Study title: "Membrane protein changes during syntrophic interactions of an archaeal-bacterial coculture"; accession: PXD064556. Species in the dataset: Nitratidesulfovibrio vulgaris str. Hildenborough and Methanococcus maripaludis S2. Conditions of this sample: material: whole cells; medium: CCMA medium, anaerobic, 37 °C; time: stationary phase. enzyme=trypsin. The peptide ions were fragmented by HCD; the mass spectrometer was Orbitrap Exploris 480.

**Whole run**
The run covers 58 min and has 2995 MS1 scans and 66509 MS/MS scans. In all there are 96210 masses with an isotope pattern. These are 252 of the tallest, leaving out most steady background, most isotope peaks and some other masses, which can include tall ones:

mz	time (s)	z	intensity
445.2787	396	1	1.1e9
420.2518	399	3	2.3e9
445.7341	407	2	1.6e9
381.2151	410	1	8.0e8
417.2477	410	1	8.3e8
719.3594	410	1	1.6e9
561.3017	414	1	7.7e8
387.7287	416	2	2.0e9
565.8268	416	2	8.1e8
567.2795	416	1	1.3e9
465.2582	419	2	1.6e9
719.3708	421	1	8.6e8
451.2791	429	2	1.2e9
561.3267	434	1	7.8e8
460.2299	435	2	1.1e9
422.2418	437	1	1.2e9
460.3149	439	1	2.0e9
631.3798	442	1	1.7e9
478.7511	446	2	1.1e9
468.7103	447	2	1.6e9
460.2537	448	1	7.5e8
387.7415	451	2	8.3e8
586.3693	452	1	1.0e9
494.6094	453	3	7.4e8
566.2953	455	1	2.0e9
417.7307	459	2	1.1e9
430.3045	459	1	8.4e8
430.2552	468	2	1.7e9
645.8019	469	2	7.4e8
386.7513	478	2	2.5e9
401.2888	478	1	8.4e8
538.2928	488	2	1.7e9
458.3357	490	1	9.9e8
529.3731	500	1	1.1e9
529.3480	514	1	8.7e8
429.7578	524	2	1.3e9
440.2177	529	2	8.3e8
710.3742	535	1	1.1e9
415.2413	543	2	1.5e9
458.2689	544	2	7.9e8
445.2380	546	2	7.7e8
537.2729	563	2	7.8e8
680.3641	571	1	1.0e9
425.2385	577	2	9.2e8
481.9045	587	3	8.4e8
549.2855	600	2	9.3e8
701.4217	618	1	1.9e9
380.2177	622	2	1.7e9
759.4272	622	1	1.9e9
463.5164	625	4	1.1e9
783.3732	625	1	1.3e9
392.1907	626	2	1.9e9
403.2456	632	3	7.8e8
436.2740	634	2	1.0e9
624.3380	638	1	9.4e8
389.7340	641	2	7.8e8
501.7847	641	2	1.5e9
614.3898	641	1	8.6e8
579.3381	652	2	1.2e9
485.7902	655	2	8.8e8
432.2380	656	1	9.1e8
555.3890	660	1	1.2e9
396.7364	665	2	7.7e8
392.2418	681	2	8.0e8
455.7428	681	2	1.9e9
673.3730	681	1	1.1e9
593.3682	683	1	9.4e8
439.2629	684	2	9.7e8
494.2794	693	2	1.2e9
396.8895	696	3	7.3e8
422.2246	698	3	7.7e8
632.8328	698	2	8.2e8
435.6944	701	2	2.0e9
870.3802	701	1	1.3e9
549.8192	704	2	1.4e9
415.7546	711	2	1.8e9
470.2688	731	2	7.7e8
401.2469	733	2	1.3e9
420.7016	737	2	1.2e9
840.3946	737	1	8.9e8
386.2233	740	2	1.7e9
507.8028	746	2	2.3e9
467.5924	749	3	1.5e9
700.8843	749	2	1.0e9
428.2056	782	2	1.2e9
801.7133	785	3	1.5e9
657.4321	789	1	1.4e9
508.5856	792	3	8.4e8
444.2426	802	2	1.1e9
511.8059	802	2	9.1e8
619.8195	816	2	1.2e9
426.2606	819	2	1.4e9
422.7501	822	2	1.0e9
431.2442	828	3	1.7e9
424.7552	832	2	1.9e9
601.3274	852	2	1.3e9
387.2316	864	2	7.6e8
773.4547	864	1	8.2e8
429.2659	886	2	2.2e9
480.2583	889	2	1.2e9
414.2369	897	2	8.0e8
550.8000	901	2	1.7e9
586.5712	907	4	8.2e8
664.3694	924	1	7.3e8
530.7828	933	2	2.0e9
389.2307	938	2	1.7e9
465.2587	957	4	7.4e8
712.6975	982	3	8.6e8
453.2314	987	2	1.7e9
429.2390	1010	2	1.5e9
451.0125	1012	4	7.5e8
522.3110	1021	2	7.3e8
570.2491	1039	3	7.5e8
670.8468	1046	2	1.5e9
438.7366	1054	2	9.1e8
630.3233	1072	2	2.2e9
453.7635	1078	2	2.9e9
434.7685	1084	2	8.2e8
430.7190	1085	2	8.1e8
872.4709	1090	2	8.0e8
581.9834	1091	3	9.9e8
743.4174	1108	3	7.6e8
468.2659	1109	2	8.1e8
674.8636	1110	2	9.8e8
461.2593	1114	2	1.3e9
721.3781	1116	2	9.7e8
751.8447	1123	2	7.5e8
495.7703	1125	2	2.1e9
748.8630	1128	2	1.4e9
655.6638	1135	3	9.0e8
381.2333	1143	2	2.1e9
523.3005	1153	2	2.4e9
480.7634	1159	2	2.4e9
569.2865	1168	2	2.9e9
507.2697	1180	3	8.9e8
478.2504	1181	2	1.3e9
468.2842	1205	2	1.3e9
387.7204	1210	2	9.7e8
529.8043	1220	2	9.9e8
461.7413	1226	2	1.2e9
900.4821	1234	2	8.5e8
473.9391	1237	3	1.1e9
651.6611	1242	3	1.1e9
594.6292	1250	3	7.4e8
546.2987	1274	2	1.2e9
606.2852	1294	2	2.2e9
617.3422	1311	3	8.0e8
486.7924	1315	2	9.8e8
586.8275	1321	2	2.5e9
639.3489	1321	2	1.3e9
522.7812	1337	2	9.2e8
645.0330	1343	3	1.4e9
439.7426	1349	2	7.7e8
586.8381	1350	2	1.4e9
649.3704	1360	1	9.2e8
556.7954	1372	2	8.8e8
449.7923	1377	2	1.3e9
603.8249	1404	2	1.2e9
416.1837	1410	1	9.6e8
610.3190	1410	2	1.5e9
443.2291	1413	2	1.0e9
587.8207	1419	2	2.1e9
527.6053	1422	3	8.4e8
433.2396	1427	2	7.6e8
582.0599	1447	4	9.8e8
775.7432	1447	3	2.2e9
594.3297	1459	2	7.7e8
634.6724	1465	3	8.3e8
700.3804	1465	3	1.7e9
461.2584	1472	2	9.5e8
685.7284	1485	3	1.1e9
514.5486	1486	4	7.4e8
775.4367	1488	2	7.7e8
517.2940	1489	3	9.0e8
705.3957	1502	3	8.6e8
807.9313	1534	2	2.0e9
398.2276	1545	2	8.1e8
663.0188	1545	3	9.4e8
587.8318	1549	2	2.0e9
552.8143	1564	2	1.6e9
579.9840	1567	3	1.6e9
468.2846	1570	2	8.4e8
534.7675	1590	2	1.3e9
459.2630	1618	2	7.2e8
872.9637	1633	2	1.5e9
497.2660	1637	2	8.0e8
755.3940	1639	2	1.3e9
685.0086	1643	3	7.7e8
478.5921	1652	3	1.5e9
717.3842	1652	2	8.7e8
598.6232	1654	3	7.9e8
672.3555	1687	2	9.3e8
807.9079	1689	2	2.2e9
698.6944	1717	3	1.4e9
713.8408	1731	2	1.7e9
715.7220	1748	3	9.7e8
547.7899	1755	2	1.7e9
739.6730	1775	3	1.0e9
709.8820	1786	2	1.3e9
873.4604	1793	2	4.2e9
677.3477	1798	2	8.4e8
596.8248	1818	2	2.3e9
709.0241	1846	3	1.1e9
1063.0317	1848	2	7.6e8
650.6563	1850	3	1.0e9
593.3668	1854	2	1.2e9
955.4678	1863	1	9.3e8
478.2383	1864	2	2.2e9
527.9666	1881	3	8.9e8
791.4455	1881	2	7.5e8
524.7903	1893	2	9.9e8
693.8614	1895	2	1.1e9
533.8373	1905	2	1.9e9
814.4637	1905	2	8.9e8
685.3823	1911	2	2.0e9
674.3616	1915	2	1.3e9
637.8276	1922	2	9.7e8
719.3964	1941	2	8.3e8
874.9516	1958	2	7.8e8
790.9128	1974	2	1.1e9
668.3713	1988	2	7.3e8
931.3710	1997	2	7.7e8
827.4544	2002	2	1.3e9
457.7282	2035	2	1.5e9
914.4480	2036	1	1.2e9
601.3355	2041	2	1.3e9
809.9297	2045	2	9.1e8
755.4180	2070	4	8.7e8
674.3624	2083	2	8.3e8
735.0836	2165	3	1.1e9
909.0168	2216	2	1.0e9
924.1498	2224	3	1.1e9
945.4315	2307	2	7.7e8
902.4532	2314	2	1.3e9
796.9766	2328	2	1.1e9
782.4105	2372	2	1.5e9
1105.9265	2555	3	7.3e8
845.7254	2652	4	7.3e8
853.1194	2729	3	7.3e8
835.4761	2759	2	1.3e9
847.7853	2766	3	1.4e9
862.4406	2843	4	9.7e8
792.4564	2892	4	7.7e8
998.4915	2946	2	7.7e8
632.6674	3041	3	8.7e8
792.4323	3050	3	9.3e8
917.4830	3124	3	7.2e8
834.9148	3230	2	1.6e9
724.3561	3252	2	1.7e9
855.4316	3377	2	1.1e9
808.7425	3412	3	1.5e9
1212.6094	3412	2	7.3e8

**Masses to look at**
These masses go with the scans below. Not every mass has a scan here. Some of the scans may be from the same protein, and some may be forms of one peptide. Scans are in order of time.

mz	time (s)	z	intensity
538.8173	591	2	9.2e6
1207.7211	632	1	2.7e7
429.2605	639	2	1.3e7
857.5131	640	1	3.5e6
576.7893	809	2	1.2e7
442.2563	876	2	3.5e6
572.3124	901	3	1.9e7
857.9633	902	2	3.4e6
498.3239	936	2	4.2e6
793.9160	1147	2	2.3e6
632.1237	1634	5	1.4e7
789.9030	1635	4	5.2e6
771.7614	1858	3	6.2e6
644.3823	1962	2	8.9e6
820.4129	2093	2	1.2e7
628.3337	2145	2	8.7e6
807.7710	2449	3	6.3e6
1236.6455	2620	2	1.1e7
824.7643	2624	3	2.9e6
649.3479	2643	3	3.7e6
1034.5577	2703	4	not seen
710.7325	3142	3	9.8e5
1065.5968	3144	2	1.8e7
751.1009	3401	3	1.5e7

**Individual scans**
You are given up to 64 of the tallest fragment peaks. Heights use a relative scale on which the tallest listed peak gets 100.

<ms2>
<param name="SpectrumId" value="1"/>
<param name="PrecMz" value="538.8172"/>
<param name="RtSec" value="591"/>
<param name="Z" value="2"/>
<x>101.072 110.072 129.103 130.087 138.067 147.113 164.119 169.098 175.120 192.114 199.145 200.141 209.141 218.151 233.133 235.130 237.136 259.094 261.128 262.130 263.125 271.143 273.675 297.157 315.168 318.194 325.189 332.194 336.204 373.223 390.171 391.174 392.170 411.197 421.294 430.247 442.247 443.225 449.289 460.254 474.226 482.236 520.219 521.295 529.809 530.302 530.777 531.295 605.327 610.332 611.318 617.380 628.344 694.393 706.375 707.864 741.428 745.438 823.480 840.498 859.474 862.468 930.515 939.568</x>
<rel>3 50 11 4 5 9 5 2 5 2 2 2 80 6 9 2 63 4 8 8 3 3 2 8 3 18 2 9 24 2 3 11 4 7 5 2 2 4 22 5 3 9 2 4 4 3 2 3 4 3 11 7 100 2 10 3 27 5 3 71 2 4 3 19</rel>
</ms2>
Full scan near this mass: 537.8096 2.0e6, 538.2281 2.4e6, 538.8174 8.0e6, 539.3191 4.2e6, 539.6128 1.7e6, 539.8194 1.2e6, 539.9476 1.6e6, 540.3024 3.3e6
What each peak is:
- 147.113: y_1
- 218.151: y_2
- 332.194: y_3
- 460.254: y_4
- 531.295: y_5
- 628.344: y_6
- 741.428: y_7
- 840.498: y_8
- 939.568: y_9
- 237.136: b_2
- 336.204: b_3
- 449.289: b_4
- 273.675: b_5 2+
- 617.380: b_6
- 745.438: b_7
- 373.223: b_7 2+
- 430.247: b_8 2+
- 930.515: b_9
- 129.103: y_1-H2O
- 130.087: y_1-NH3
- 200.141: y_2-H2O
- 315.168: y_3-NH3
- 443.225: y_4-NH3
- 611.318: y_6-NH3
- 318.194: b_3-H2O
- 209.141: a_2
- 421.294: a_4
- 529.809: precursor-H2O 2+
- 530.302: precursor-NH3 2+
- 169.098: int. PA
- 199.145: int. VV
- 297.157: int. PAQ
- 411.197: int. PAQN
- 482.236: int. PAQNA
- 101.072: immonium Q
- 110.072: immonium H
Candidate sequences:
#1 HVVIPAQNAK, probability 0.99
Source protein: Lon protease (lon, A0A0H3A8D8, Nitratidesulfovibrio vulgaris)

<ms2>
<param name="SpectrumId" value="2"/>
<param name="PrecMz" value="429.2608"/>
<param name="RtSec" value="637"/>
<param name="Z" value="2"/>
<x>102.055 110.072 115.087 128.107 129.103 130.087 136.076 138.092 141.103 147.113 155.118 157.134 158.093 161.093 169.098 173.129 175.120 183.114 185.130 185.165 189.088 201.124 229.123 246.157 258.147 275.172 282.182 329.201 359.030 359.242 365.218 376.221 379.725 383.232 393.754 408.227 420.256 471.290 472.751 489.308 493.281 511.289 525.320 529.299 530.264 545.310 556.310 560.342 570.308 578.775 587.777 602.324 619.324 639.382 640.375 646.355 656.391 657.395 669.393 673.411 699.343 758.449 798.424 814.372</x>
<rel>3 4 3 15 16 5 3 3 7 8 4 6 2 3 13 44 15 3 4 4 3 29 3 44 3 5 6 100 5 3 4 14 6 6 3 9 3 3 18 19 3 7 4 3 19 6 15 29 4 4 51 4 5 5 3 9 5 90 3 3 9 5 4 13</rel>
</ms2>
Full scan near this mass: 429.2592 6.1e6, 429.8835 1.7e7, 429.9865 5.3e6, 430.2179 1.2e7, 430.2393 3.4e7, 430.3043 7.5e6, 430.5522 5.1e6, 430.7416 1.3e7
What each peak is:
- 147.113: y_1
- 275.172: y_2
- 376.221: y_3
- 489.308: y_4
- 560.342: y_5
- 657.395: y_6
- 329.201: y_6 2+
- 758.449: y_7
- 379.725: y_7 2+
- 201.124: b_2
- 129.103: y_1-H2O
- 130.087: y_1-NH3
- 258.147: y_2-NH3
- 471.290: y_4-H2O
- 639.382: y_6-H2O
- 183.114: b_2-H2O
- 173.129: a_2
- 420.256: precursor-H2O 2+
- 141.103: int. PA-CO
- 157.134: int. AL-CO
- 169.098: int. PA
- 185.130: int. AL
- 282.182: int. PAL
- 383.232: int. TPAL
- 511.289: int. PALTQ
Candidate sequences:
#1 VTPALTQK, probability 0.99
Source protein: Lon protease (lon, A0A0H3A8D8, Nitratidesulfovibrio vulgaris)

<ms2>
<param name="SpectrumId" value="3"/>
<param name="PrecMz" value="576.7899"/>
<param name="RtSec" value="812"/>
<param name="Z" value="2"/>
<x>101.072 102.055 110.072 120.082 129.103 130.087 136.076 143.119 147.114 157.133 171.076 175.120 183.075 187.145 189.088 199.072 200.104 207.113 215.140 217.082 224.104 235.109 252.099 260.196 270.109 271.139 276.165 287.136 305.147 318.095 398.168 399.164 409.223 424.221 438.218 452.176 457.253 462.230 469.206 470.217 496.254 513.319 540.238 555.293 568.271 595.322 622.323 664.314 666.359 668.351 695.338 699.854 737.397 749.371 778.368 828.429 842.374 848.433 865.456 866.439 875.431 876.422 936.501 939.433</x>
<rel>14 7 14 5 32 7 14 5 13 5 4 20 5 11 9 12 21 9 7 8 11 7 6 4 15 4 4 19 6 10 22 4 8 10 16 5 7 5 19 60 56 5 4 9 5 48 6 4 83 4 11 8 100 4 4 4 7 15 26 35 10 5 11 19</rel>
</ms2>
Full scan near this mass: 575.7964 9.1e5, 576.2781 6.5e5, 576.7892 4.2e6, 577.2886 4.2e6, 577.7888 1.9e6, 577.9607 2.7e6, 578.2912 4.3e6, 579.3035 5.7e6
What each peak is:
- 175.120: y_1
- 409.223: y_3
- 496.254: y_4
- 595.322: y_5
- 666.359: y_6
- 737.397: y_7
- 865.456: y_8
- 936.501: y_9
- 217.082: b_2
- 848.433: y_8-NH3
- 199.072: b_2-H2O
- 270.109: b_3-H2O
- 398.168: b_4-H2O
- 469.206: b_5-H2O
- 540.238: b_6-H2O
- 102.055: a_1
- 189.088: a_2
- 568.271: precursor-NH3 2+
- 200.104: int. AQ
- 207.113: int. YA-CO
- 235.109: int. YA
- 271.139: int. AQA
- 287.136: int. SAQ
- 101.072: immonium Q
- 136.076: immonium Y
Candidate sequences:
#1 ESAQAAVSYAR, probability 0.99
Source protein: Lon protease (lon, A0A0H3A8D8, Nitratidesulfovibrio vulgaris)

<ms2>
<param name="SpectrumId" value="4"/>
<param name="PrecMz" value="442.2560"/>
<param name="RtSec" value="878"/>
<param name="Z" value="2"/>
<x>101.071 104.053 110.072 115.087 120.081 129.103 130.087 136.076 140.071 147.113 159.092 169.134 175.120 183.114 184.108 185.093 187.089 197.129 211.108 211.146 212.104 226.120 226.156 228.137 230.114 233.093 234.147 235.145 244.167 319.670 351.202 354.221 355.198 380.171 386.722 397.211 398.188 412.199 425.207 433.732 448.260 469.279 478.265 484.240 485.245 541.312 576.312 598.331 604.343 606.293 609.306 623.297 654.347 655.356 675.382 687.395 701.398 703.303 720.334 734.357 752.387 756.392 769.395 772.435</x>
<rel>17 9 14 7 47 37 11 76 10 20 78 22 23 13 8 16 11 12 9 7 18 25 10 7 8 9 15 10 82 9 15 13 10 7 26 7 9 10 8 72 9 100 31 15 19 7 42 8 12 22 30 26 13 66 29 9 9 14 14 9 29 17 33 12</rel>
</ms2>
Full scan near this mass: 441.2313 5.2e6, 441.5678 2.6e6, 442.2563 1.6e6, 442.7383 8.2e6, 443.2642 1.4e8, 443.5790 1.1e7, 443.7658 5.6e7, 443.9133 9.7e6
What each peak is: -
Candidate sequences: no reliable match

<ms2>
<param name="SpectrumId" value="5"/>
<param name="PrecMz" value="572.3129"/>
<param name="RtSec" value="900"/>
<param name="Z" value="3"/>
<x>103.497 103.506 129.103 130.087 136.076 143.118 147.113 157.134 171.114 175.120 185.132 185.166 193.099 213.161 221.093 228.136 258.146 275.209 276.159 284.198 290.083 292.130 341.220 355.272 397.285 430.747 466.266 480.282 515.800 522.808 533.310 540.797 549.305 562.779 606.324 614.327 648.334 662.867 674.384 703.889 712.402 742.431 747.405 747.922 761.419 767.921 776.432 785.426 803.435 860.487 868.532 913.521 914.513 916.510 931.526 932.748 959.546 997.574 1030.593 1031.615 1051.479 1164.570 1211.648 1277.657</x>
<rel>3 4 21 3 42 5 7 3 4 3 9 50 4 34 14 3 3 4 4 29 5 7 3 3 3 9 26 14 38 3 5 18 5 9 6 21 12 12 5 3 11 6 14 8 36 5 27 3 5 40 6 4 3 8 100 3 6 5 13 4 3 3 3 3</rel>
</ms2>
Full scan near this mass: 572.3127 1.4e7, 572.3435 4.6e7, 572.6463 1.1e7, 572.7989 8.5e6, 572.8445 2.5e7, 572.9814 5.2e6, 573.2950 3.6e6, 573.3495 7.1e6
What each peak is:
- 147.113: y_1
- 275.209: y_2
- 549.305: y_9 2+
- 1211.648: y_10
- 606.324: y_10 2+
- 662.867: y_11 2+
- 712.402: y_12 2+
- 747.922: y_13 2+
- 776.432: y_14 2+
- 221.093: b_2
- 292.130: b_3
- 129.103: y_1-H2O
- 130.087: y_1-NH3
- 742.431: y_6-NH3
- 703.889: y_12-NH3 2+
- 767.921: y_14-NH3 2+
- 193.099: a_2
- 228.136: int. GAV
- 284.198: int. AVL
- 341.220: int. GAVL
- 355.272: int. IIK
- 136.076: immonium Y
Candidate sequences:
#1 YGAVLNHNSEEIIKK, probability 0.99
Source protein: Conserved hypothetical archaeal protein (MMP1569, Q6LWY5, Methanococcus maripaludis)

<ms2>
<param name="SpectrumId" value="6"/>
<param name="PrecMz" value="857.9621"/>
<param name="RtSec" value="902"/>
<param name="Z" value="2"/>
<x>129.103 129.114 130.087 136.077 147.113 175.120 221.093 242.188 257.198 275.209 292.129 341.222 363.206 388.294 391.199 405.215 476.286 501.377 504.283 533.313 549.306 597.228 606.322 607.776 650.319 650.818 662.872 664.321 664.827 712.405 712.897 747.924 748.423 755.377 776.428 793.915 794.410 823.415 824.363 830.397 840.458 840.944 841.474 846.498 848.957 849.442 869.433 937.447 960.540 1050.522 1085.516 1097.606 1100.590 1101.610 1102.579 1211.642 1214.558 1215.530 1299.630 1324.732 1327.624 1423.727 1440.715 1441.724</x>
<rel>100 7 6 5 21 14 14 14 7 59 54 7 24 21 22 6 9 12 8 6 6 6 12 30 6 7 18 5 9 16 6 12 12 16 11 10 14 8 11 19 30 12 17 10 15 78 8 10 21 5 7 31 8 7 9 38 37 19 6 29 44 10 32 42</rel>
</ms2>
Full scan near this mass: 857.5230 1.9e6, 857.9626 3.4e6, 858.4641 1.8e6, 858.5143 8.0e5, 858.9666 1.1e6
Same neutral mass as scan 5, at another charge and at about the same time. Recurring here: that scan's y_2, y_9 2+, y_10, y_10 2+, y_11 2+, y_12 2+, y_13 2+ and y_14 2+.
What each peak is:
- 147.113: y_1
- 275.209: y_2
- 388.294: y_3
- 501.377: y_4
- 846.498: y_7
- 960.540: y_8
- 1097.606: y_9
- 549.306: y_9 2+
- 1211.642: y_10
- 606.322: y_10 2+
- 1324.732: y_11
- 662.872: y_11 2+
- 712.405: y_12 2+
- 747.924: y_13 2+
- 776.428: y_14 2+
- 221.093: b_2
- 292.129: b_3
- 391.199: b_4
- 504.283: b_5
- 755.377: b_7
- 869.433: b_8
- 1085.516: b_10
- 1214.558: b_11
- 607.776: b_11 2+
- 1327.624: b_12
- 664.321: b_12 2+
- 1440.715: b_13
- 129.103: y_1-H2O
- 130.087: y_1-NH3
- 257.198: y_2-H2O
- 363.206: a_4
- 476.286: a_5
- 1299.630: a_12
- 848.957: precursor-H2O 2+
- 849.442: precursor-NH3 2+
- 242.188: int. IK
- 341.222: int. GAVL
- 136.077: immonium Y
- 664.827: b_12 2+ 13C
- 748.423: y_13 2+ 13C
- 1441.724: b_13 13C
Candidate sequences:
#1 YGAVLNHNSEEIIKK, probability 0.99
Source protein: Conserved hypothetical archaeal protein (MMP1569, Q6LWY5, Methanococcus maripaludis)

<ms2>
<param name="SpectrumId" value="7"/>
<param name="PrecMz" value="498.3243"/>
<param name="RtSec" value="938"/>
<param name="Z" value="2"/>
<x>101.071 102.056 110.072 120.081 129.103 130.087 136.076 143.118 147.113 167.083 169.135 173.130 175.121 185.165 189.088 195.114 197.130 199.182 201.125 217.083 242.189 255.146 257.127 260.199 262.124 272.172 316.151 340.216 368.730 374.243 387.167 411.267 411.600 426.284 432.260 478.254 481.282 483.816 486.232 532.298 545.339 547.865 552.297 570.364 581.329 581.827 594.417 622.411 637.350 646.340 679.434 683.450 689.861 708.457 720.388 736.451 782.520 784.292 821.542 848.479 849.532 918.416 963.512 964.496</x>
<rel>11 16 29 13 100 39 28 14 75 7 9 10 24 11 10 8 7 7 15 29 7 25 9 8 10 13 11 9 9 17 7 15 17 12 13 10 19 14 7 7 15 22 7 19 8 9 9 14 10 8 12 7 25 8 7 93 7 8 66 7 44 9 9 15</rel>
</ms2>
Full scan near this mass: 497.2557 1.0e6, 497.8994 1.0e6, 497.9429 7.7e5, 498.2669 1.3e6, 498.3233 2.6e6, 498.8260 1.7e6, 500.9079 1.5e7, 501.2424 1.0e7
What each peak is:
- 147.113: y_1
- 260.199: y_2
- 374.243: y_4
- 570.364: y_6
- 683.450: y_7
- 782.520: y_8
- 426.284: b_4
- 622.411: b_6
- 679.434: b_7
- 340.216: b_7 2+
- 736.451: b_8
- 368.730: b_8 2+
- 849.532: b_9
- 129.103: y_1-H2O
- 130.087: y_1-NH3
- 242.189: y_2-H2O
- 594.417: a_6
- 708.457: a_8
- 821.542: a_9
Candidate sequences:
#1 GRVLPVGGIK, probability 0.99
Source protein: Lon protease (lon, A0A0H3A8D8, Nitratidesulfovibrio vulgaris)

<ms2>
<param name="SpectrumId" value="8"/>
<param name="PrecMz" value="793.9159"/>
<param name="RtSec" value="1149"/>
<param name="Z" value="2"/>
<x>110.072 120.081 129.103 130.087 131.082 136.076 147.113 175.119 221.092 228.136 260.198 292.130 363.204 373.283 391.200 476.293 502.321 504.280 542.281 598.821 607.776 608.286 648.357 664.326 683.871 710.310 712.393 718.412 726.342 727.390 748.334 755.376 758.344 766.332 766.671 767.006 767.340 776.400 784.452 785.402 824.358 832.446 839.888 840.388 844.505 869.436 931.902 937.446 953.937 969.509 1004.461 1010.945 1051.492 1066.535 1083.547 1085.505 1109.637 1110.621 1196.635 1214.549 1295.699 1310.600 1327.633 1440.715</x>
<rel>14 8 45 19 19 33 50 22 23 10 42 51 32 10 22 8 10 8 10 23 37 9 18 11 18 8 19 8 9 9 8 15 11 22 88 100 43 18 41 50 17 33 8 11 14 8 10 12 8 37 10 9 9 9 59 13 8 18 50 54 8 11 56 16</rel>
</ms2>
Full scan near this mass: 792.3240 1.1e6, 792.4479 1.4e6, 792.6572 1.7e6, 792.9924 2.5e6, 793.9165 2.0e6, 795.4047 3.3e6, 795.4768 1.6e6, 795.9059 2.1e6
Relative to scan 6, this peptide measures about 128.09 Da lighter. The peaks in common include scan 6's b_8, b_10, b_11, b_11 2+, b_12, b_12 2+, b_13 and y_1. Moved by the same mass: scan 6's y_3 to 260.198 (y_2 here), y_4 to 373.283 (y_3 here), y_7 to 718.412 (y_6 here), y_8 to 832.446 (y_7 here), y_9 to 969.509 (y_8 here).
What each peak is:
- 147.113: y_1
- 260.198: y_2
- 373.283: y_3
- 502.321: y_4
- 718.412: y_6
- 832.446: y_7
- 969.509: y_8
- 1083.547: y_9
- 542.281: y_9 2+
- 1196.635: y_10
- 598.821: y_10 2+
- 1295.699: y_11
- 648.357: y_11 2+
- 683.871: y_12 2+
- 712.393: y_13 2+
- 221.092: b_2
- 292.130: b_3
- 391.200: b_4
- 504.280: b_5
- 755.376: b_7
- 869.436: b_8
- 1085.505: b_10
- 1214.549: b_11
- 607.776: b_11 2+
- 1327.633: b_12
- 664.326: b_12 2+
- 1440.715: b_13
- 129.103: y_1-H2O
- 130.087: y_1-NH3
- 1066.535: y_9-NH3
- 1310.600: b_12-NH3
- 363.204: a_4
- 727.390: a_7
- 785.402: precursor-NH3 2+
- 228.136: int. LN
- 110.072: immonium H
- 136.076: immonium Y
Candidate sequences:
#1 YGAVLNHNSEEIIK, probability 0.99
Source protein: Conserved hypothetical archaeal protein (MMP1569, Q6LWY5, Methanococcus maripaludis)

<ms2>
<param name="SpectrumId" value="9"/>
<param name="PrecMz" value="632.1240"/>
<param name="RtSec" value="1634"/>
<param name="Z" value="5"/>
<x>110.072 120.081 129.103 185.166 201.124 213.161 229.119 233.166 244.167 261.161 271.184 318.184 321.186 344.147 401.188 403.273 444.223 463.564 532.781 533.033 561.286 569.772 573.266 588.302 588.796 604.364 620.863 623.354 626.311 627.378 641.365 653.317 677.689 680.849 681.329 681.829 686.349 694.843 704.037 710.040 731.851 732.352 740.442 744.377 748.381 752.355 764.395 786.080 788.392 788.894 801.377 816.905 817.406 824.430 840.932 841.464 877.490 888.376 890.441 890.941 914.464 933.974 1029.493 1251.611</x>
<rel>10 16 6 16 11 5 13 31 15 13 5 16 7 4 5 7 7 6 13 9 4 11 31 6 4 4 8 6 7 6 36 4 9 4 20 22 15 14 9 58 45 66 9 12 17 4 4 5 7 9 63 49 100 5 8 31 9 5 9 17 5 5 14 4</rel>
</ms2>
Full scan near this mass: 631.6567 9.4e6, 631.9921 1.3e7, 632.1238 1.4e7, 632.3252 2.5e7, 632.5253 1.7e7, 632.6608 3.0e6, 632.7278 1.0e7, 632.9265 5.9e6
What each peak is:
- 244.167: y_2
- 641.365: y_7
- 321.186: y_7 2+
- 740.442: y_8
- 877.490: y_9
- 620.863: y_12 2+
- 677.689: y_19 3+
- 710.040: y_20 3+
- 748.381: y_21 3+
- 786.080: y_22 3+
- 444.223: b_4
- 573.266: b_5
- 686.349: b_6
- 801.377: b_7
- 401.188: b_7 2+
- 914.464: b_8
- 1029.493: b_9
- 129.103: y_1-H2O
- 623.354: y_7-H2O
- 344.147: int. DID
- 110.072: immonium H
- 120.081: immonium F
Candidate sequences:
#1 SRAEELDIDPGFAEDRDLHIHVPAGATPK, probability 0.90
Source protein: Lon protease (lon, A0A0H3A8D8, Nitratidesulfovibrio vulgaris)

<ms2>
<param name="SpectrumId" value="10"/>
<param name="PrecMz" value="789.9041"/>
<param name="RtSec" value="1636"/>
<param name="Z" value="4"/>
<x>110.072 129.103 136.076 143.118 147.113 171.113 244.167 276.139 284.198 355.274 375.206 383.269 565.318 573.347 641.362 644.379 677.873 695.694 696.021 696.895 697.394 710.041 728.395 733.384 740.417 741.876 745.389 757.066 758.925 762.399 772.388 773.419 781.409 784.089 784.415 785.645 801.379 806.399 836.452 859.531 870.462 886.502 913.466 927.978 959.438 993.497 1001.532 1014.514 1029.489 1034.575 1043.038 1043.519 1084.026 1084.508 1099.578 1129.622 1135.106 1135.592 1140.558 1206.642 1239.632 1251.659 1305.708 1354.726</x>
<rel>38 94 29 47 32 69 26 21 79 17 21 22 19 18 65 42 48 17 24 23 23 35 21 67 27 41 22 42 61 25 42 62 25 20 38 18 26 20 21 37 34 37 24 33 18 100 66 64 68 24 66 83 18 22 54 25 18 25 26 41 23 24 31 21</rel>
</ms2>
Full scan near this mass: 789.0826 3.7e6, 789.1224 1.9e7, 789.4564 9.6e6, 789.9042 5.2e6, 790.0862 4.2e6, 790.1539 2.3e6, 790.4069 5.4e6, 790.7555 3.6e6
The same neutral mass as scan 9, in a different charge state and at about the same time. Recurring here: scan 9's b_7, b_9, y_2, y_7 and y_20 3+.
What each peak is:
- 147.113: y_1
- 244.167: y_2
- 641.362: y_7
- 710.041: y_20 3+
- 801.379: b_7
- 1029.489: b_9
- 1084.026: b_19 2+
- 1140.558: b_20 2+
- 806.399: b_21 3+
- 129.103: y_1-H2O
- 785.645: precursor-NH3 4+
- 110.072: immonium H
Candidate sequences:
#1 SRAEELDIDPGFAEDRDLHIHVPAGATPK, probability 0.90
Source protein: Lon protease (lon, A0A0H3A8D8, Nitratidesulfovibrio vulgaris)
Looks chimeric with: VALVMDHFTPQKDIEAAQQVK/3 at m/z 790.09, with b_2 171.113, b_3 284.198, b_4 383.269, y_6 644.379, y_7 773.419, y_8 886.502, b_8 913.466, y_9 1001.532, b_9 1014.514, y_10 1129.622, b_11 1239.632

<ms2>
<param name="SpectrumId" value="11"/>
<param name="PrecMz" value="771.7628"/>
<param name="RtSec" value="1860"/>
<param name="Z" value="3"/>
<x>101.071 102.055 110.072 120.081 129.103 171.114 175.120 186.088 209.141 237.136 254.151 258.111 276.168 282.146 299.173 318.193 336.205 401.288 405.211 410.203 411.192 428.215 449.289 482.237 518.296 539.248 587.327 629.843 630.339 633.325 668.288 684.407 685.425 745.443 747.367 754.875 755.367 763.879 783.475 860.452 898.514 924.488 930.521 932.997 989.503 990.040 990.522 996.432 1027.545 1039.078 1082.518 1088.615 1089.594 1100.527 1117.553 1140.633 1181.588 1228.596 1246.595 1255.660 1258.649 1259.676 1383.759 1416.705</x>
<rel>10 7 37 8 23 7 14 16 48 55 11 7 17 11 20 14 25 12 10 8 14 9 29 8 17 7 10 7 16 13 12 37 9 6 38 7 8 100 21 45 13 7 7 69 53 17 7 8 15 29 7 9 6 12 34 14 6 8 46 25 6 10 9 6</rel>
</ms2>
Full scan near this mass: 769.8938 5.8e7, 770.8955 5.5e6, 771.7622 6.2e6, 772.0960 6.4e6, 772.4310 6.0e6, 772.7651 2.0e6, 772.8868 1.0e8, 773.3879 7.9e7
Against scan 1, the neutral mass is about 1236.65 Da heavier. Recurring here: that scan's b_2, b_3, b_4, b_7 and b_9. Shifted by that mass: scan 1's y_1 to 1383.759 (y_12 here).
What each peak is:
- 175.120: y_1
- 401.288: y_3
- 684.407: y_6
- 783.475: y_7
- 898.514: y_8
- 1027.545: y_9
- 1140.633: y_10
- 1255.660: y_11
- 1383.759: y_12
- 932.997: y_17 2+
- 1039.078: y_19 2+
- 1088.615: y_20 2+
- 237.136: b_2
- 336.205: b_3
- 449.289: b_4
- 745.443: b_7
- 930.521: b_9
- 587.327: b_11 2+
- 924.488: y_17-NH3 2+
- 318.193: b_3-H2O
- 209.141: a_2
- 186.088: int. NA
- 482.237: int. PAQNA
- 101.071: immonium Q
- 102.055: immonium E
- 110.072: immonium H
Candidate sequences:
#1 HVVIPAQNAKDLEDVPADLLR, probability 0.99
Source protein: Lon protease (lon, A0A0H3A8D8, Nitratidesulfovibrio vulgaris)

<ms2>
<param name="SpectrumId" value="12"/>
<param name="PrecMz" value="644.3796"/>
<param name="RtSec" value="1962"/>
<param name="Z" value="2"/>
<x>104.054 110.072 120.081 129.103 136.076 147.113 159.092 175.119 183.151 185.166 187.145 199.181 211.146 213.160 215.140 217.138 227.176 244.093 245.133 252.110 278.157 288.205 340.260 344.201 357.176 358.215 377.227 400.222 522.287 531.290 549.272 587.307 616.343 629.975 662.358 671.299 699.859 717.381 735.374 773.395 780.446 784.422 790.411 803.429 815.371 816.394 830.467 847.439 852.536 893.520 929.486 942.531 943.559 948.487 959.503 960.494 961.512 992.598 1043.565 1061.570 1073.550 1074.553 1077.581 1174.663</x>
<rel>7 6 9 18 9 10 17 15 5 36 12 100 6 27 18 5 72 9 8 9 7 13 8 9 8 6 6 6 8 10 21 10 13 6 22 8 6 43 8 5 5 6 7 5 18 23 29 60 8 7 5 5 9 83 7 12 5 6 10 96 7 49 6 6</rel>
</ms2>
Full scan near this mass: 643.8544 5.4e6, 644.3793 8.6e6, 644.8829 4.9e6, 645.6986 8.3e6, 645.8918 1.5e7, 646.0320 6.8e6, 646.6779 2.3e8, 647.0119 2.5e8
What each peak is:
- 147.113: y_1
- 278.157: y_2
- 377.227: y_3
- 549.272: y_5
- 662.358: y_6
- 790.411: y_7
- 847.439: y_8
- 948.487: y_9
- 1061.570: y_10
- 531.290: y_10 2+
- 1174.663: y_11
- 227.176: b_2
- 340.260: b_3
- 129.103: y_1-H2O
- 773.395: y_7-NH3
- 1043.565: y_10-H2O
- 522.287: y_10-H2O 2+
- 893.520: b_9-H2O
- 199.181: a_2
- 187.145: int. LT-CO
- 215.140: int. LT
- 400.222: int. LTGQ
- 104.054: immonium M
Candidate sequences:
#1 LILTGQLGDVMK, probability 0.90
Source protein: Lon protease (lon, A0A0H3A8D8, Nitratidesulfovibrio vulgaris)

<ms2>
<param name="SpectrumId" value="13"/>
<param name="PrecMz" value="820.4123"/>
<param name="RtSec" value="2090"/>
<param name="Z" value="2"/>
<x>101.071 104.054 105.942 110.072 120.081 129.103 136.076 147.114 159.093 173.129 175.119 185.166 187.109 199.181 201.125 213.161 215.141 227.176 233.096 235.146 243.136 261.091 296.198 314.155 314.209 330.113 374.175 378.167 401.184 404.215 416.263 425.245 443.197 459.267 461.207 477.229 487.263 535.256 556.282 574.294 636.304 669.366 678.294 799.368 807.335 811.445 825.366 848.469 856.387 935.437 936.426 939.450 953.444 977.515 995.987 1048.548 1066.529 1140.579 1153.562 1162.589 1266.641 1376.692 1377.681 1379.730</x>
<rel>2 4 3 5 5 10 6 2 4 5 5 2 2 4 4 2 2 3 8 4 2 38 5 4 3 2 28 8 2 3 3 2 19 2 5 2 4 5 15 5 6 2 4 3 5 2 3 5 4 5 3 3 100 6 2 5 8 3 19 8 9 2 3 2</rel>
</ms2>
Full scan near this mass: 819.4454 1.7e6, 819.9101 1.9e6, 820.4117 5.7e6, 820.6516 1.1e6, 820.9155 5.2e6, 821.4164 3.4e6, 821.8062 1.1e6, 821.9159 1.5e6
What each peak is:
- 147.114: y_1
- 404.215: y_3
- 535.256: y_4
- 636.304: y_5
- 799.368: y_6
- 856.387: y_7
- 953.444: y_8
- 477.229: y_8 2+
- 1066.529: y_9
- 1153.562: y_10
- 1266.641: y_11
- 1379.730: y_12
- 261.091: b_2
- 374.175: b_3
- 487.263: b_4
- 574.294: b_5
- 129.103: y_1-H2O
- 935.437: y_8-H2O
- 936.426: y_8-NH3
- 556.282: b_5-H2O
- 669.366: b_6-H2O
- 233.096: a_2
- 459.267: a_4
- 173.129: int. IS-CO
- 199.181: int. II-CO
- 201.125: int. IS
- 215.141: int. EI-CO
- 227.176: int. II
- 243.136: int. EI
- 296.198: int. IIS-H2O
- 314.209: int. IIS
- 678.294: int. PGYTMQ
- 101.071: immonium Q
- 104.054: immonium M
- 136.076: immonium Y
Candidate sequences:
#1 MEIISIPGYTMQEK, probability 0.99
Source protein: Lon protease (lon, A0A0H3A8D8, Nitratidesulfovibrio vulgaris)
Looks chimeric with: VYDVNAEGEFVLQR/2 at m/z 819.91, with y_1 175.119, b_3 378.167, y_3 416.263, y_7 848.469, y_8 977.515, y_9 1048.548, y_10 1162.589, y_12 1376.692

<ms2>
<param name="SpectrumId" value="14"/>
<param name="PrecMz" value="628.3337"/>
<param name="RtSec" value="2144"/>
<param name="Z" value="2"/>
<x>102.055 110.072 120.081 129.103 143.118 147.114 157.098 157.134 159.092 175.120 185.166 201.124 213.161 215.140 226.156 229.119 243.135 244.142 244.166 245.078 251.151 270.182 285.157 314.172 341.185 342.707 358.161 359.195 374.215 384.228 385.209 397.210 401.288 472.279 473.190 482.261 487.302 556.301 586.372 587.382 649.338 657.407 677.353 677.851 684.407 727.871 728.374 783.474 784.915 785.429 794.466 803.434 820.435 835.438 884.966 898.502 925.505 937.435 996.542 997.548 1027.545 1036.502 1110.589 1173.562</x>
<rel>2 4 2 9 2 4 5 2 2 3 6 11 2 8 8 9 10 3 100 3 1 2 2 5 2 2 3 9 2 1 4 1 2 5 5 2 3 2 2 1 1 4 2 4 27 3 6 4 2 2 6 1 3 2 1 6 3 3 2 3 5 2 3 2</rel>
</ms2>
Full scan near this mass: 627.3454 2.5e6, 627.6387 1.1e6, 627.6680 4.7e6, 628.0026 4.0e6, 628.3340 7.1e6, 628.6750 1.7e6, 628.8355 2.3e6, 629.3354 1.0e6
Against scan 11, this peptide measures about 1057.61 Da lighter. The peaks in common include scan 11's y_1, y_3, y_6, y_7, y_8 and y_9.
What each peak is:
- 175.120: y_1
- 401.288: y_3
- 684.407: y_6
- 342.707: y_6 2+
- 783.474: y_7
- 898.502: y_8
- 1027.545: y_9
- 229.119: b_2
- 358.161: b_3
- 473.190: b_4
- 201.124: a_2
- 397.210: int. PADL
- 102.055: immonium E
Candidate sequences:
#1 DLEDVPADLLR, probability 0.99
Source protein: Lon protease (lon, A0A0H3A8D8, Nitratidesulfovibrio vulgaris)
Looks chimeric with: IEALTGWNAMHAVLAQR/3 at m/z 627.67, with b_2 243.135, b_3 314.172, y_3 374.215, y_4 487.302, y_5 586.372, y_6 657.407, y_7 794.466, y_8 925.505, y_9 996.542, y_10 1110.589

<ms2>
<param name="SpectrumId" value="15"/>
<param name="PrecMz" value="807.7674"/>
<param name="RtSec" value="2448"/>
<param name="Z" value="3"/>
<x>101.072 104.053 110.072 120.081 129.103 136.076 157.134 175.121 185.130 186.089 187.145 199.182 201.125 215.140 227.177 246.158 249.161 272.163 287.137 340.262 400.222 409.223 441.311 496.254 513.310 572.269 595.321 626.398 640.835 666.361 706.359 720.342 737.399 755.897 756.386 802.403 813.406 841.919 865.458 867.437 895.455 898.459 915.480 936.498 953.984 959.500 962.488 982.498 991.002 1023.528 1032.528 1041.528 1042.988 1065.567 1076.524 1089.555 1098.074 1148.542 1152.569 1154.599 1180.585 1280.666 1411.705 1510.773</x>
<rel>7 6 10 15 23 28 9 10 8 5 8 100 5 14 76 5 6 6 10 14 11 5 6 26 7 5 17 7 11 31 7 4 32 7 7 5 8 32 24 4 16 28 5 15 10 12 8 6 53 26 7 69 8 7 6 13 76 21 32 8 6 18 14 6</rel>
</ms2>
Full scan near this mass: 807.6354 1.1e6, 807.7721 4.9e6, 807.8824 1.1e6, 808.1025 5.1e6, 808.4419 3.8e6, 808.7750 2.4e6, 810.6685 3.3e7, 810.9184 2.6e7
Compared with scan 12, this peptide measures about 1133.54 Da heavier. Recurring here: scan 12's b_2 and b_3. Shifted by that mass, divided by the ion's charge: scan 12's y_1 to 1280.666 (y_12 here), y_2 to 1411.705 (y_13 here), y_3 to 1510.773 (y_14 here), y_10 2+ to 1098.074 (y_21 2+ here).
What each peak is:
- 175.121: y_1
- 246.158: y_2
- 409.223: y_3
- 496.254: y_4
- 595.321: y_5
- 666.361: y_6
- 737.399: y_7
- 865.458: y_8
- 936.498: y_9
- 1023.528: y_10
- 1152.569: y_11
- 1280.666: y_12
- 640.835: y_12 2+
- 1411.705: y_13
- 706.359: y_13 2+
- 1510.773: y_14
- 755.897: y_14 2+
- 813.406: y_15 2+
- 841.919: y_16 2+
- 898.459: y_17 2+
- 962.488: y_18 2+
- 991.002: y_19 2+
- 1041.528: y_20 2+
- 1098.074: y_21 2+
- 1154.599: y_22 2+
- 227.177: b_2
- 340.262: b_3
- 441.311: b_4
- 953.984: y_18-NH3 2+
- 1032.528: y_20-H2O 2+
- 1089.555: y_21-NH3 2+
- 199.182: a_2
- 186.089: int. GQ
- 187.145: int. LT-CO
- 215.140: int. LT
- 272.163: int. LTG
- 287.137: int. TGQ
- 400.222: int. LTGQ
- 101.072: immonium Q
- 104.053: immonium M
- 136.076: immonium Y
Candidate sequences:
#1 LILTGQLGDVMKESAQAAVSYAR, probability 0.99
Source protein: Lon protease (lon, A0A0H3A8D8, Nitratidesulfovibrio vulgaris)

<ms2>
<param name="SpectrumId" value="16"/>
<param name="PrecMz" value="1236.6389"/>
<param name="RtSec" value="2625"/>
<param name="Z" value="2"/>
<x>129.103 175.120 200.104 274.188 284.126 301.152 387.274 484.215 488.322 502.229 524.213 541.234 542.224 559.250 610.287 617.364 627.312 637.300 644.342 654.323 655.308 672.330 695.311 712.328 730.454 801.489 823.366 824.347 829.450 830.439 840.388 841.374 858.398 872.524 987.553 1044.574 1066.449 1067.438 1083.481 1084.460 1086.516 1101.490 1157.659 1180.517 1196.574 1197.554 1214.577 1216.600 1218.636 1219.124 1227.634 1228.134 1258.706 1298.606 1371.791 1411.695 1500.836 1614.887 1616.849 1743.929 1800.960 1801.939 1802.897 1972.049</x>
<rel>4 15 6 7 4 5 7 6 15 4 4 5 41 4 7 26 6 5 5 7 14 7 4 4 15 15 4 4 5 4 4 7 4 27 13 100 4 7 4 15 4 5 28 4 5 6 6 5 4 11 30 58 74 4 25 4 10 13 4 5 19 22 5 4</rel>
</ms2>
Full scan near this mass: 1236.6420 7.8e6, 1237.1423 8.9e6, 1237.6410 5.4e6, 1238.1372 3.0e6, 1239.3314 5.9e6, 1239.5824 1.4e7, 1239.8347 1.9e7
What each peak is:
- 175.120: y_1
- 274.188: y_2
- 387.274: y_3
- 488.322: y_4
- 617.364: y_5
- 730.454: y_6
- 801.489: y_7
- 872.524: y_8
- 987.553: y_9
- 1044.574: y_10
- 1157.659: y_11
- 1258.706: y_12
- 1371.791: y_13
- 1500.836: y_14
- 1614.887: y_15
- 1743.929: y_16
- 1800.960: y_17
- 200.104: b_2
- 301.152: b_3
- 502.229: b_5
- 559.250: b_6
- 672.330: b_7
- 858.398: b_9
- 1101.490: b_11
- 1214.577: b_12
- 284.126: b_3-NH3
- 484.215: b_5-H2O
- 542.224: b_6-NH3
- 654.323: b_7-H2O
- 655.308: b_7-NH3
- 712.328: b_8-NH3
- 840.388: b_9-H2O
- 841.374: b_9-NH3
- 1083.481: b_11-H2O
- 1084.460: b_11-NH3
- 1197.554: b_12-NH3
- 644.342: a_7
- 1227.634: precursor-H2O 2+
- 1228.134: precursor-NH3 2+
Candidate sequences:
#1 QATSNGLGENEITIGDAAIETLVR, probability 0.99
Source protein: Lon protease (lon, A0A0H3A8D8, Nitratidesulfovibrio vulgaris)

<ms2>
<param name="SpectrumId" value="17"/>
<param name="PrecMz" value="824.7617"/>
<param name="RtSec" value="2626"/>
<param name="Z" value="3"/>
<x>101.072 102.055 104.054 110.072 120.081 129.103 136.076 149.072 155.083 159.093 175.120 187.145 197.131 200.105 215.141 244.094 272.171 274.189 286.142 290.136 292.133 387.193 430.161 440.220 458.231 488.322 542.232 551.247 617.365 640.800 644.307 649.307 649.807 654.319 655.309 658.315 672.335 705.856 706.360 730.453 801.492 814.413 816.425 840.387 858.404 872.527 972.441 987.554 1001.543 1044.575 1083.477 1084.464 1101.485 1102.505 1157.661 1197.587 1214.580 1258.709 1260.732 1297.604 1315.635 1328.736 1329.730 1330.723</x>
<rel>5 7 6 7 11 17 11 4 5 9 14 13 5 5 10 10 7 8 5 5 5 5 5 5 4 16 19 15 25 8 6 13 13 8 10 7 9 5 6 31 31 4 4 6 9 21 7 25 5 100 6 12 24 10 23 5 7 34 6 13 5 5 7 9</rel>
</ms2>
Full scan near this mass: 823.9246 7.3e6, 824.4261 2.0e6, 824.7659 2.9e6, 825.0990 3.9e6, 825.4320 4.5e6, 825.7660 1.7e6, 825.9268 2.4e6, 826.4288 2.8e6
The same neutral mass as scan 16, in a different charge state and at about the same time. Shared peaks include scan 16's y_5, y_6, y_7, y_8, y_9, y_10, y_11 and y_12.
What each peak is:
- 175.120: y_1
- 274.189: y_2
- 488.322: y_4
- 617.365: y_5
- 730.453: y_6
- 801.492: y_7
- 872.527: y_8
- 987.554: y_9
- 1044.575: y_10
- 1157.661: y_11
- 1258.709: y_12
- 200.105: b_2
- 672.335: b_7
- 858.404: b_9
- 972.441: b_10
- 1101.485: b_11
- 1214.580: b_12
- 1315.635: b_13
- 542.232: b_6-NH3
- 654.319: b_7-H2O
- 655.309: b_7-NH3
- 840.387: b_9-H2O
- 1083.477: b_11-H2O
- 1084.464: b_11-NH3
- 1297.604: b_13-H2O
- 101.072: a_1
- 187.145: int. IT-CO
- 197.131: int. IT-H2O
- 215.141: int. IT
- 244.094: int. EN
- 286.142: int. IGD
- 387.193: int. TIGD
- 430.161: int. GENE
- 458.231: int. NEIT
- 102.055: immonium E
Candidate sequences:
#1 QATSNGLGENEITIGDAAIETLVR, probability 0.99
Source protein: Lon protease (lon, A0A0H3A8D8, Nitratidesulfovibrio vulgaris)

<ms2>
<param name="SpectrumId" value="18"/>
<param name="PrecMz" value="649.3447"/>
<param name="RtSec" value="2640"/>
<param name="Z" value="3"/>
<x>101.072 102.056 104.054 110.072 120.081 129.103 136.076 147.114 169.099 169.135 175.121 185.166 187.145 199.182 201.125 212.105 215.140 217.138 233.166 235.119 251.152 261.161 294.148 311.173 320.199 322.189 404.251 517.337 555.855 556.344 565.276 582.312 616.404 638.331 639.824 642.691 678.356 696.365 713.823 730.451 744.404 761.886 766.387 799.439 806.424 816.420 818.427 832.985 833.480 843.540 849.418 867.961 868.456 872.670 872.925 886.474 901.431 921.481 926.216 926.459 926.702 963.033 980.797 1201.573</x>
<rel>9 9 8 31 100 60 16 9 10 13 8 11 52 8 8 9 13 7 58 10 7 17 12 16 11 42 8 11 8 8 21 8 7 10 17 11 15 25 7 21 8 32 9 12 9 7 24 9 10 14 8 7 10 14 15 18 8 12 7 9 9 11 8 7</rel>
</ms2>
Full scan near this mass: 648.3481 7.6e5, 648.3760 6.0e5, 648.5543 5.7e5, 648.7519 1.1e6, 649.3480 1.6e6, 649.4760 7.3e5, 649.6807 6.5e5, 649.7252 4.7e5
What each peak is:
- 175.121: y_1
- 322.189: y_2
- 565.276: y_5
- 678.356: y_6
- 921.481: y_8
- 582.312: y_10 2+
- 639.824: y_11 2+
- 696.365: y_12 2+
- 761.886: y_13 2+
- 818.427: y_14 2+
- 867.961: y_15 2+
- 212.105: b_2
- 311.173: b_3
- 294.148: b_3-NH3
- 766.387: b_7-NH3
- 102.056: immonium E
- 104.054: immonium M
- 120.081: immonium F
- 868.456: y_15 2+ 13C
Candidate sequences:
#1 NPVIMLDEIDKIGADFR, probability 0.99
Source protein: Lon protease (lon, A0A0H3A8D8, Nitratidesulfovibrio vulgaris)

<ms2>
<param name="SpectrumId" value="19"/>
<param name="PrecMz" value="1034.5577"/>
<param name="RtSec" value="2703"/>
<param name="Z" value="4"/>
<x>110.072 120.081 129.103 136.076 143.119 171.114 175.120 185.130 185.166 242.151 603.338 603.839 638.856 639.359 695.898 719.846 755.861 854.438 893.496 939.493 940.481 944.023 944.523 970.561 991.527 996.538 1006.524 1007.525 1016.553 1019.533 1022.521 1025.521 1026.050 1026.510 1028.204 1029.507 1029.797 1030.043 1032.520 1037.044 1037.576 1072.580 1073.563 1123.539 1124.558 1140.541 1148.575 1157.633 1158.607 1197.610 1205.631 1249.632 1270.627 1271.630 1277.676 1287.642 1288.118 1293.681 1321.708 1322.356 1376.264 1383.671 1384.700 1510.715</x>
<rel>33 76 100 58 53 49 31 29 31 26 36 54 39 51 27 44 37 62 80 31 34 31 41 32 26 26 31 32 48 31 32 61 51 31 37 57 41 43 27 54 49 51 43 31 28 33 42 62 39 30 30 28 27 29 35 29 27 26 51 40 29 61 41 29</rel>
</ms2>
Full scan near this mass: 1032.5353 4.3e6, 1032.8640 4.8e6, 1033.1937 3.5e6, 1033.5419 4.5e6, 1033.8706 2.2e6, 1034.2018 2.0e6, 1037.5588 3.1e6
What each peak is:
- 893.496: y_17 2+
- 944.023: y_18 2+
- 1072.580: y_20 2+
- 1157.633: y_22 2+
- 1376.264: y_27 2+
- 854.438: b_15 2+
- 939.493: b_17 2+
- 129.103: y_1-H2O
- 1029.797: precursor-H2O 4+
- 1030.043: precursor-NH3 4+
- 242.151: int. ALG
- 110.072: immonium H
- 120.081: immonium F
- 136.076: immonium Y
- 944.523: y_18 2+ 13C
Candidate sequences:
#1 FLEDEHEKELLPGVALGLAWTPYGGEVLNVEVSPLKGK at M+1, probability 0.60
Source protein: Lon protease (lon, A0A0H3A8D8, Nitratidesulfovibrio vulgaris), if the peptide is right

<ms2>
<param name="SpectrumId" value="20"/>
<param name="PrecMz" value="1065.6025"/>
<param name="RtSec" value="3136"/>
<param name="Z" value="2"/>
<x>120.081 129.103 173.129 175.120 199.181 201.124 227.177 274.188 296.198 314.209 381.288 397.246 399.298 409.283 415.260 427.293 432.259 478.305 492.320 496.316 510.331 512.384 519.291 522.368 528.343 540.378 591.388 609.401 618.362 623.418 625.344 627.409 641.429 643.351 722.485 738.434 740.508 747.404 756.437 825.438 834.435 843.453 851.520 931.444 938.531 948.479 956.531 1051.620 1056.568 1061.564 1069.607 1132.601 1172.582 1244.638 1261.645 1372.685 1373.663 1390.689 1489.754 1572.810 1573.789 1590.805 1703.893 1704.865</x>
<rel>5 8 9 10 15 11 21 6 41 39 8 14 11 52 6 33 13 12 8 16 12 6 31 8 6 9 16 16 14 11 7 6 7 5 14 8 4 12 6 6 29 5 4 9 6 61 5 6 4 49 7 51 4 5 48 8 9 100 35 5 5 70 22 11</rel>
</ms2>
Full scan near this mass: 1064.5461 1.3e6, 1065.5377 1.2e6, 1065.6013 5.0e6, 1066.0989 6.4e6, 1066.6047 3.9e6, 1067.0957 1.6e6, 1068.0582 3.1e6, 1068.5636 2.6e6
What each peak is:
- 175.120: y_1
- 274.188: y_2
- 432.259: y_4
- 519.291: y_5
- 618.362: y_6
- 747.404: y_7
- 834.435: y_8
- 948.479: y_9
- 1061.564: y_10
- 1132.601: y_11
- 1261.645: y_12
- 1390.689: y_13
- 1489.754: y_14
- 1590.805: y_15
- 1703.893: y_16
- 227.177: b_2
- 314.209: b_3
- 427.293: b_4
- 540.378: b_5
- 641.429: b_6
- 931.444: y_9-NH3
- 1372.685: y_13-H2O
- 1373.663: y_13-NH3
- 1573.789: y_15-NH3
- 296.198: b_3-H2O
- 409.283: b_4-H2O
- 522.368: b_5-H2O
- 623.418: b_6-H2O
- 722.485: b_7-H2O
- 199.181: a_2
- 399.298: a_4
- 512.384: a_5
- 173.129: int. IS-CO
- 201.124: int. IS
- 415.260: int. SIIT
Candidate sequences:
#1 LISIITVEEALNSEVSGTVR, probability 0.90
Source protein: Conserved hypothetical archaeal protein (MMP1569, Q6LWY5, Methanococcus maripaludis)

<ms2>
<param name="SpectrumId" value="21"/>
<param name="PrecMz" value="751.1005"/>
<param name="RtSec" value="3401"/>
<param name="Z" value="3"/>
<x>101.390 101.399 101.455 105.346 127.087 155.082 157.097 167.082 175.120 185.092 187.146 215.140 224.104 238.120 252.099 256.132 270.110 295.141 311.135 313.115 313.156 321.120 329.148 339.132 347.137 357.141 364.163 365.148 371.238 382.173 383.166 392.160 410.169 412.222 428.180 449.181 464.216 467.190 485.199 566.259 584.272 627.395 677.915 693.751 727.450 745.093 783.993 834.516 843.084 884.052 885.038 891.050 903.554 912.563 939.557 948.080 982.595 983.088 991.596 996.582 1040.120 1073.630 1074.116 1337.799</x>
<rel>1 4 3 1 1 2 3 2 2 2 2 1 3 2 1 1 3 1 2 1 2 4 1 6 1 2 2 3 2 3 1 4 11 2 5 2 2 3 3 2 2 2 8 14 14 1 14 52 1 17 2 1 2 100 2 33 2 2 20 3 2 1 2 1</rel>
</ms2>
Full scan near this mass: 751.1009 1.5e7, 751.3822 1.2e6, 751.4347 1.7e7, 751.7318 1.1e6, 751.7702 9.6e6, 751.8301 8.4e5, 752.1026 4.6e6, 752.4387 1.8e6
What each peak is:
- 175.120: y_1
- 371.238: y_3
- 627.395: y_12 2+
- 677.915: y_13 2+
- 727.450: y_14 2+
- 783.993: y_15 2+
- 834.516: y_16 2+
- 884.052: y_17 2+
- 912.563: y_18 2+
- 948.080: y_19 2+
- 991.596: y_20 2+
- 1040.120: y_21 2+
- 693.751: y_21 3+
- 270.110: b_3
- 357.141: b_4
- 428.180: b_5
- 485.199: b_6
- 584.272: b_7
- 1337.799: y_13-NH3
- 903.554: y_18-H2O 2+
- 982.595: y_20-H2O 2+
- 983.088: y_20-NH3 2+
- 252.099: b_3-H2O
- 339.132: b_4-H2O
- 410.169: b_5-H2O
- 467.190: b_6-H2O
- 566.259: b_7-H2O
- 329.148: a_4
- 745.093: precursor-H2O 3+
- 127.087: int. GP-CO
- 155.082: int. GP
- 157.097: int. GV
- 167.082: int. PS-H2O
- 185.092: int. PS
- 187.146: int. TL-CO
- 215.140: int. TL
- 238.120: int. PSA-H2O
- 256.132: int. PSA
- 412.222: int. PSAGV
Candidate sequences:
#1 DGPSAGVTLVTALISALTGRPVR, probability 0.99
Source protein: Lon protease (lon, A0A0H3A8D8, Nitratidesulfovibrio vulgaris)

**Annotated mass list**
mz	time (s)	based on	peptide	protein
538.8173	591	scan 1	HVVIPAQNAK	lon
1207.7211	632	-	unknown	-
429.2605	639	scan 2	VTPALTQK	lon
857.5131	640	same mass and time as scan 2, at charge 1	VTPALTQK	lon
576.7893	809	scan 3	ESAQAAVSYAR	lon
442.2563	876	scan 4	unknown	-
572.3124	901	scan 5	YGAVLNHNSEEIIKK	Conserved hypothetical archaeal protein (Q6LWY5)
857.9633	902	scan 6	YGAVLNHNSEEIIKK	Conserved hypothetical archaeal protein (Q6LWY5)
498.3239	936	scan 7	GRVLPVGGIK	lon
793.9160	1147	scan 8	YGAVLNHNSEEIIK	Conserved hypothetical archaeal protein (Q6LWY5)
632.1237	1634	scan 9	SRAEELDIDPGFAEDRDLHIHVPAGATPK	lon
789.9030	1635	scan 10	SRAEELDIDPGFAEDRDLHIHVPAGATPK	lon
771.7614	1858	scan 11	HVVIPAQNAKDLEDVPADLLR	lon
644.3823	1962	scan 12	LILTGQLGDVMK	lon
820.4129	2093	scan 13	MEIISIPGYTMQEK	lon
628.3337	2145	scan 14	DLEDVPADLLR	lon
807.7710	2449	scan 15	LILTGQLGDVMKESAQAAVSYAR	lon
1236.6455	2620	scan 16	QATSNGLGENEITIGDAAIETLVR	lon
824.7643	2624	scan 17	QATSNGLGENEITIGDAAIETLVR	lon
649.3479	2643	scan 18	NPVIMLDEIDKIGADFR	lon
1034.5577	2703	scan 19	FLEDEHEKELLPGVALGLAWTPYGGEVLNVEVSPLKGK at M+1 (uncertain)	lon, if the peptide is right
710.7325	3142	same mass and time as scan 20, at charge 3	LISIITVEEALNSEVSGTVR	Conserved hypothetical archaeal protein (Q6LWY5)
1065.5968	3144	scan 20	LISIITVEEALNSEVSGTVR	Conserved hypothetical archaeal protein (Q6LWY5)
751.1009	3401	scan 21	DGPSAGVTLVTALISALTGRPVR	lon

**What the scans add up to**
- Scans 1, 2, 3, 7, 9, 10, 11, 12, 13, 14, 15, 16, 17, 18 and 21: 13 peptides of Lon protease (lon, A0A0H3A8D8, Nitratidesulfovibrio vulgaris). These scans cover residues 499-515, 568-581, 593-616, 652-659, 706-780, 793-802 and 815-835 of its 856 residues. Scan 19 may belong here too.
- Scans 5, 6, 8 and 20: 3 peptides of Conserved hypothetical archaeal protein (MMP1569, Q6LWY5, Methanococcus maripaludis). These scans cover residues 34-53 and 101-115 of its 128 residues.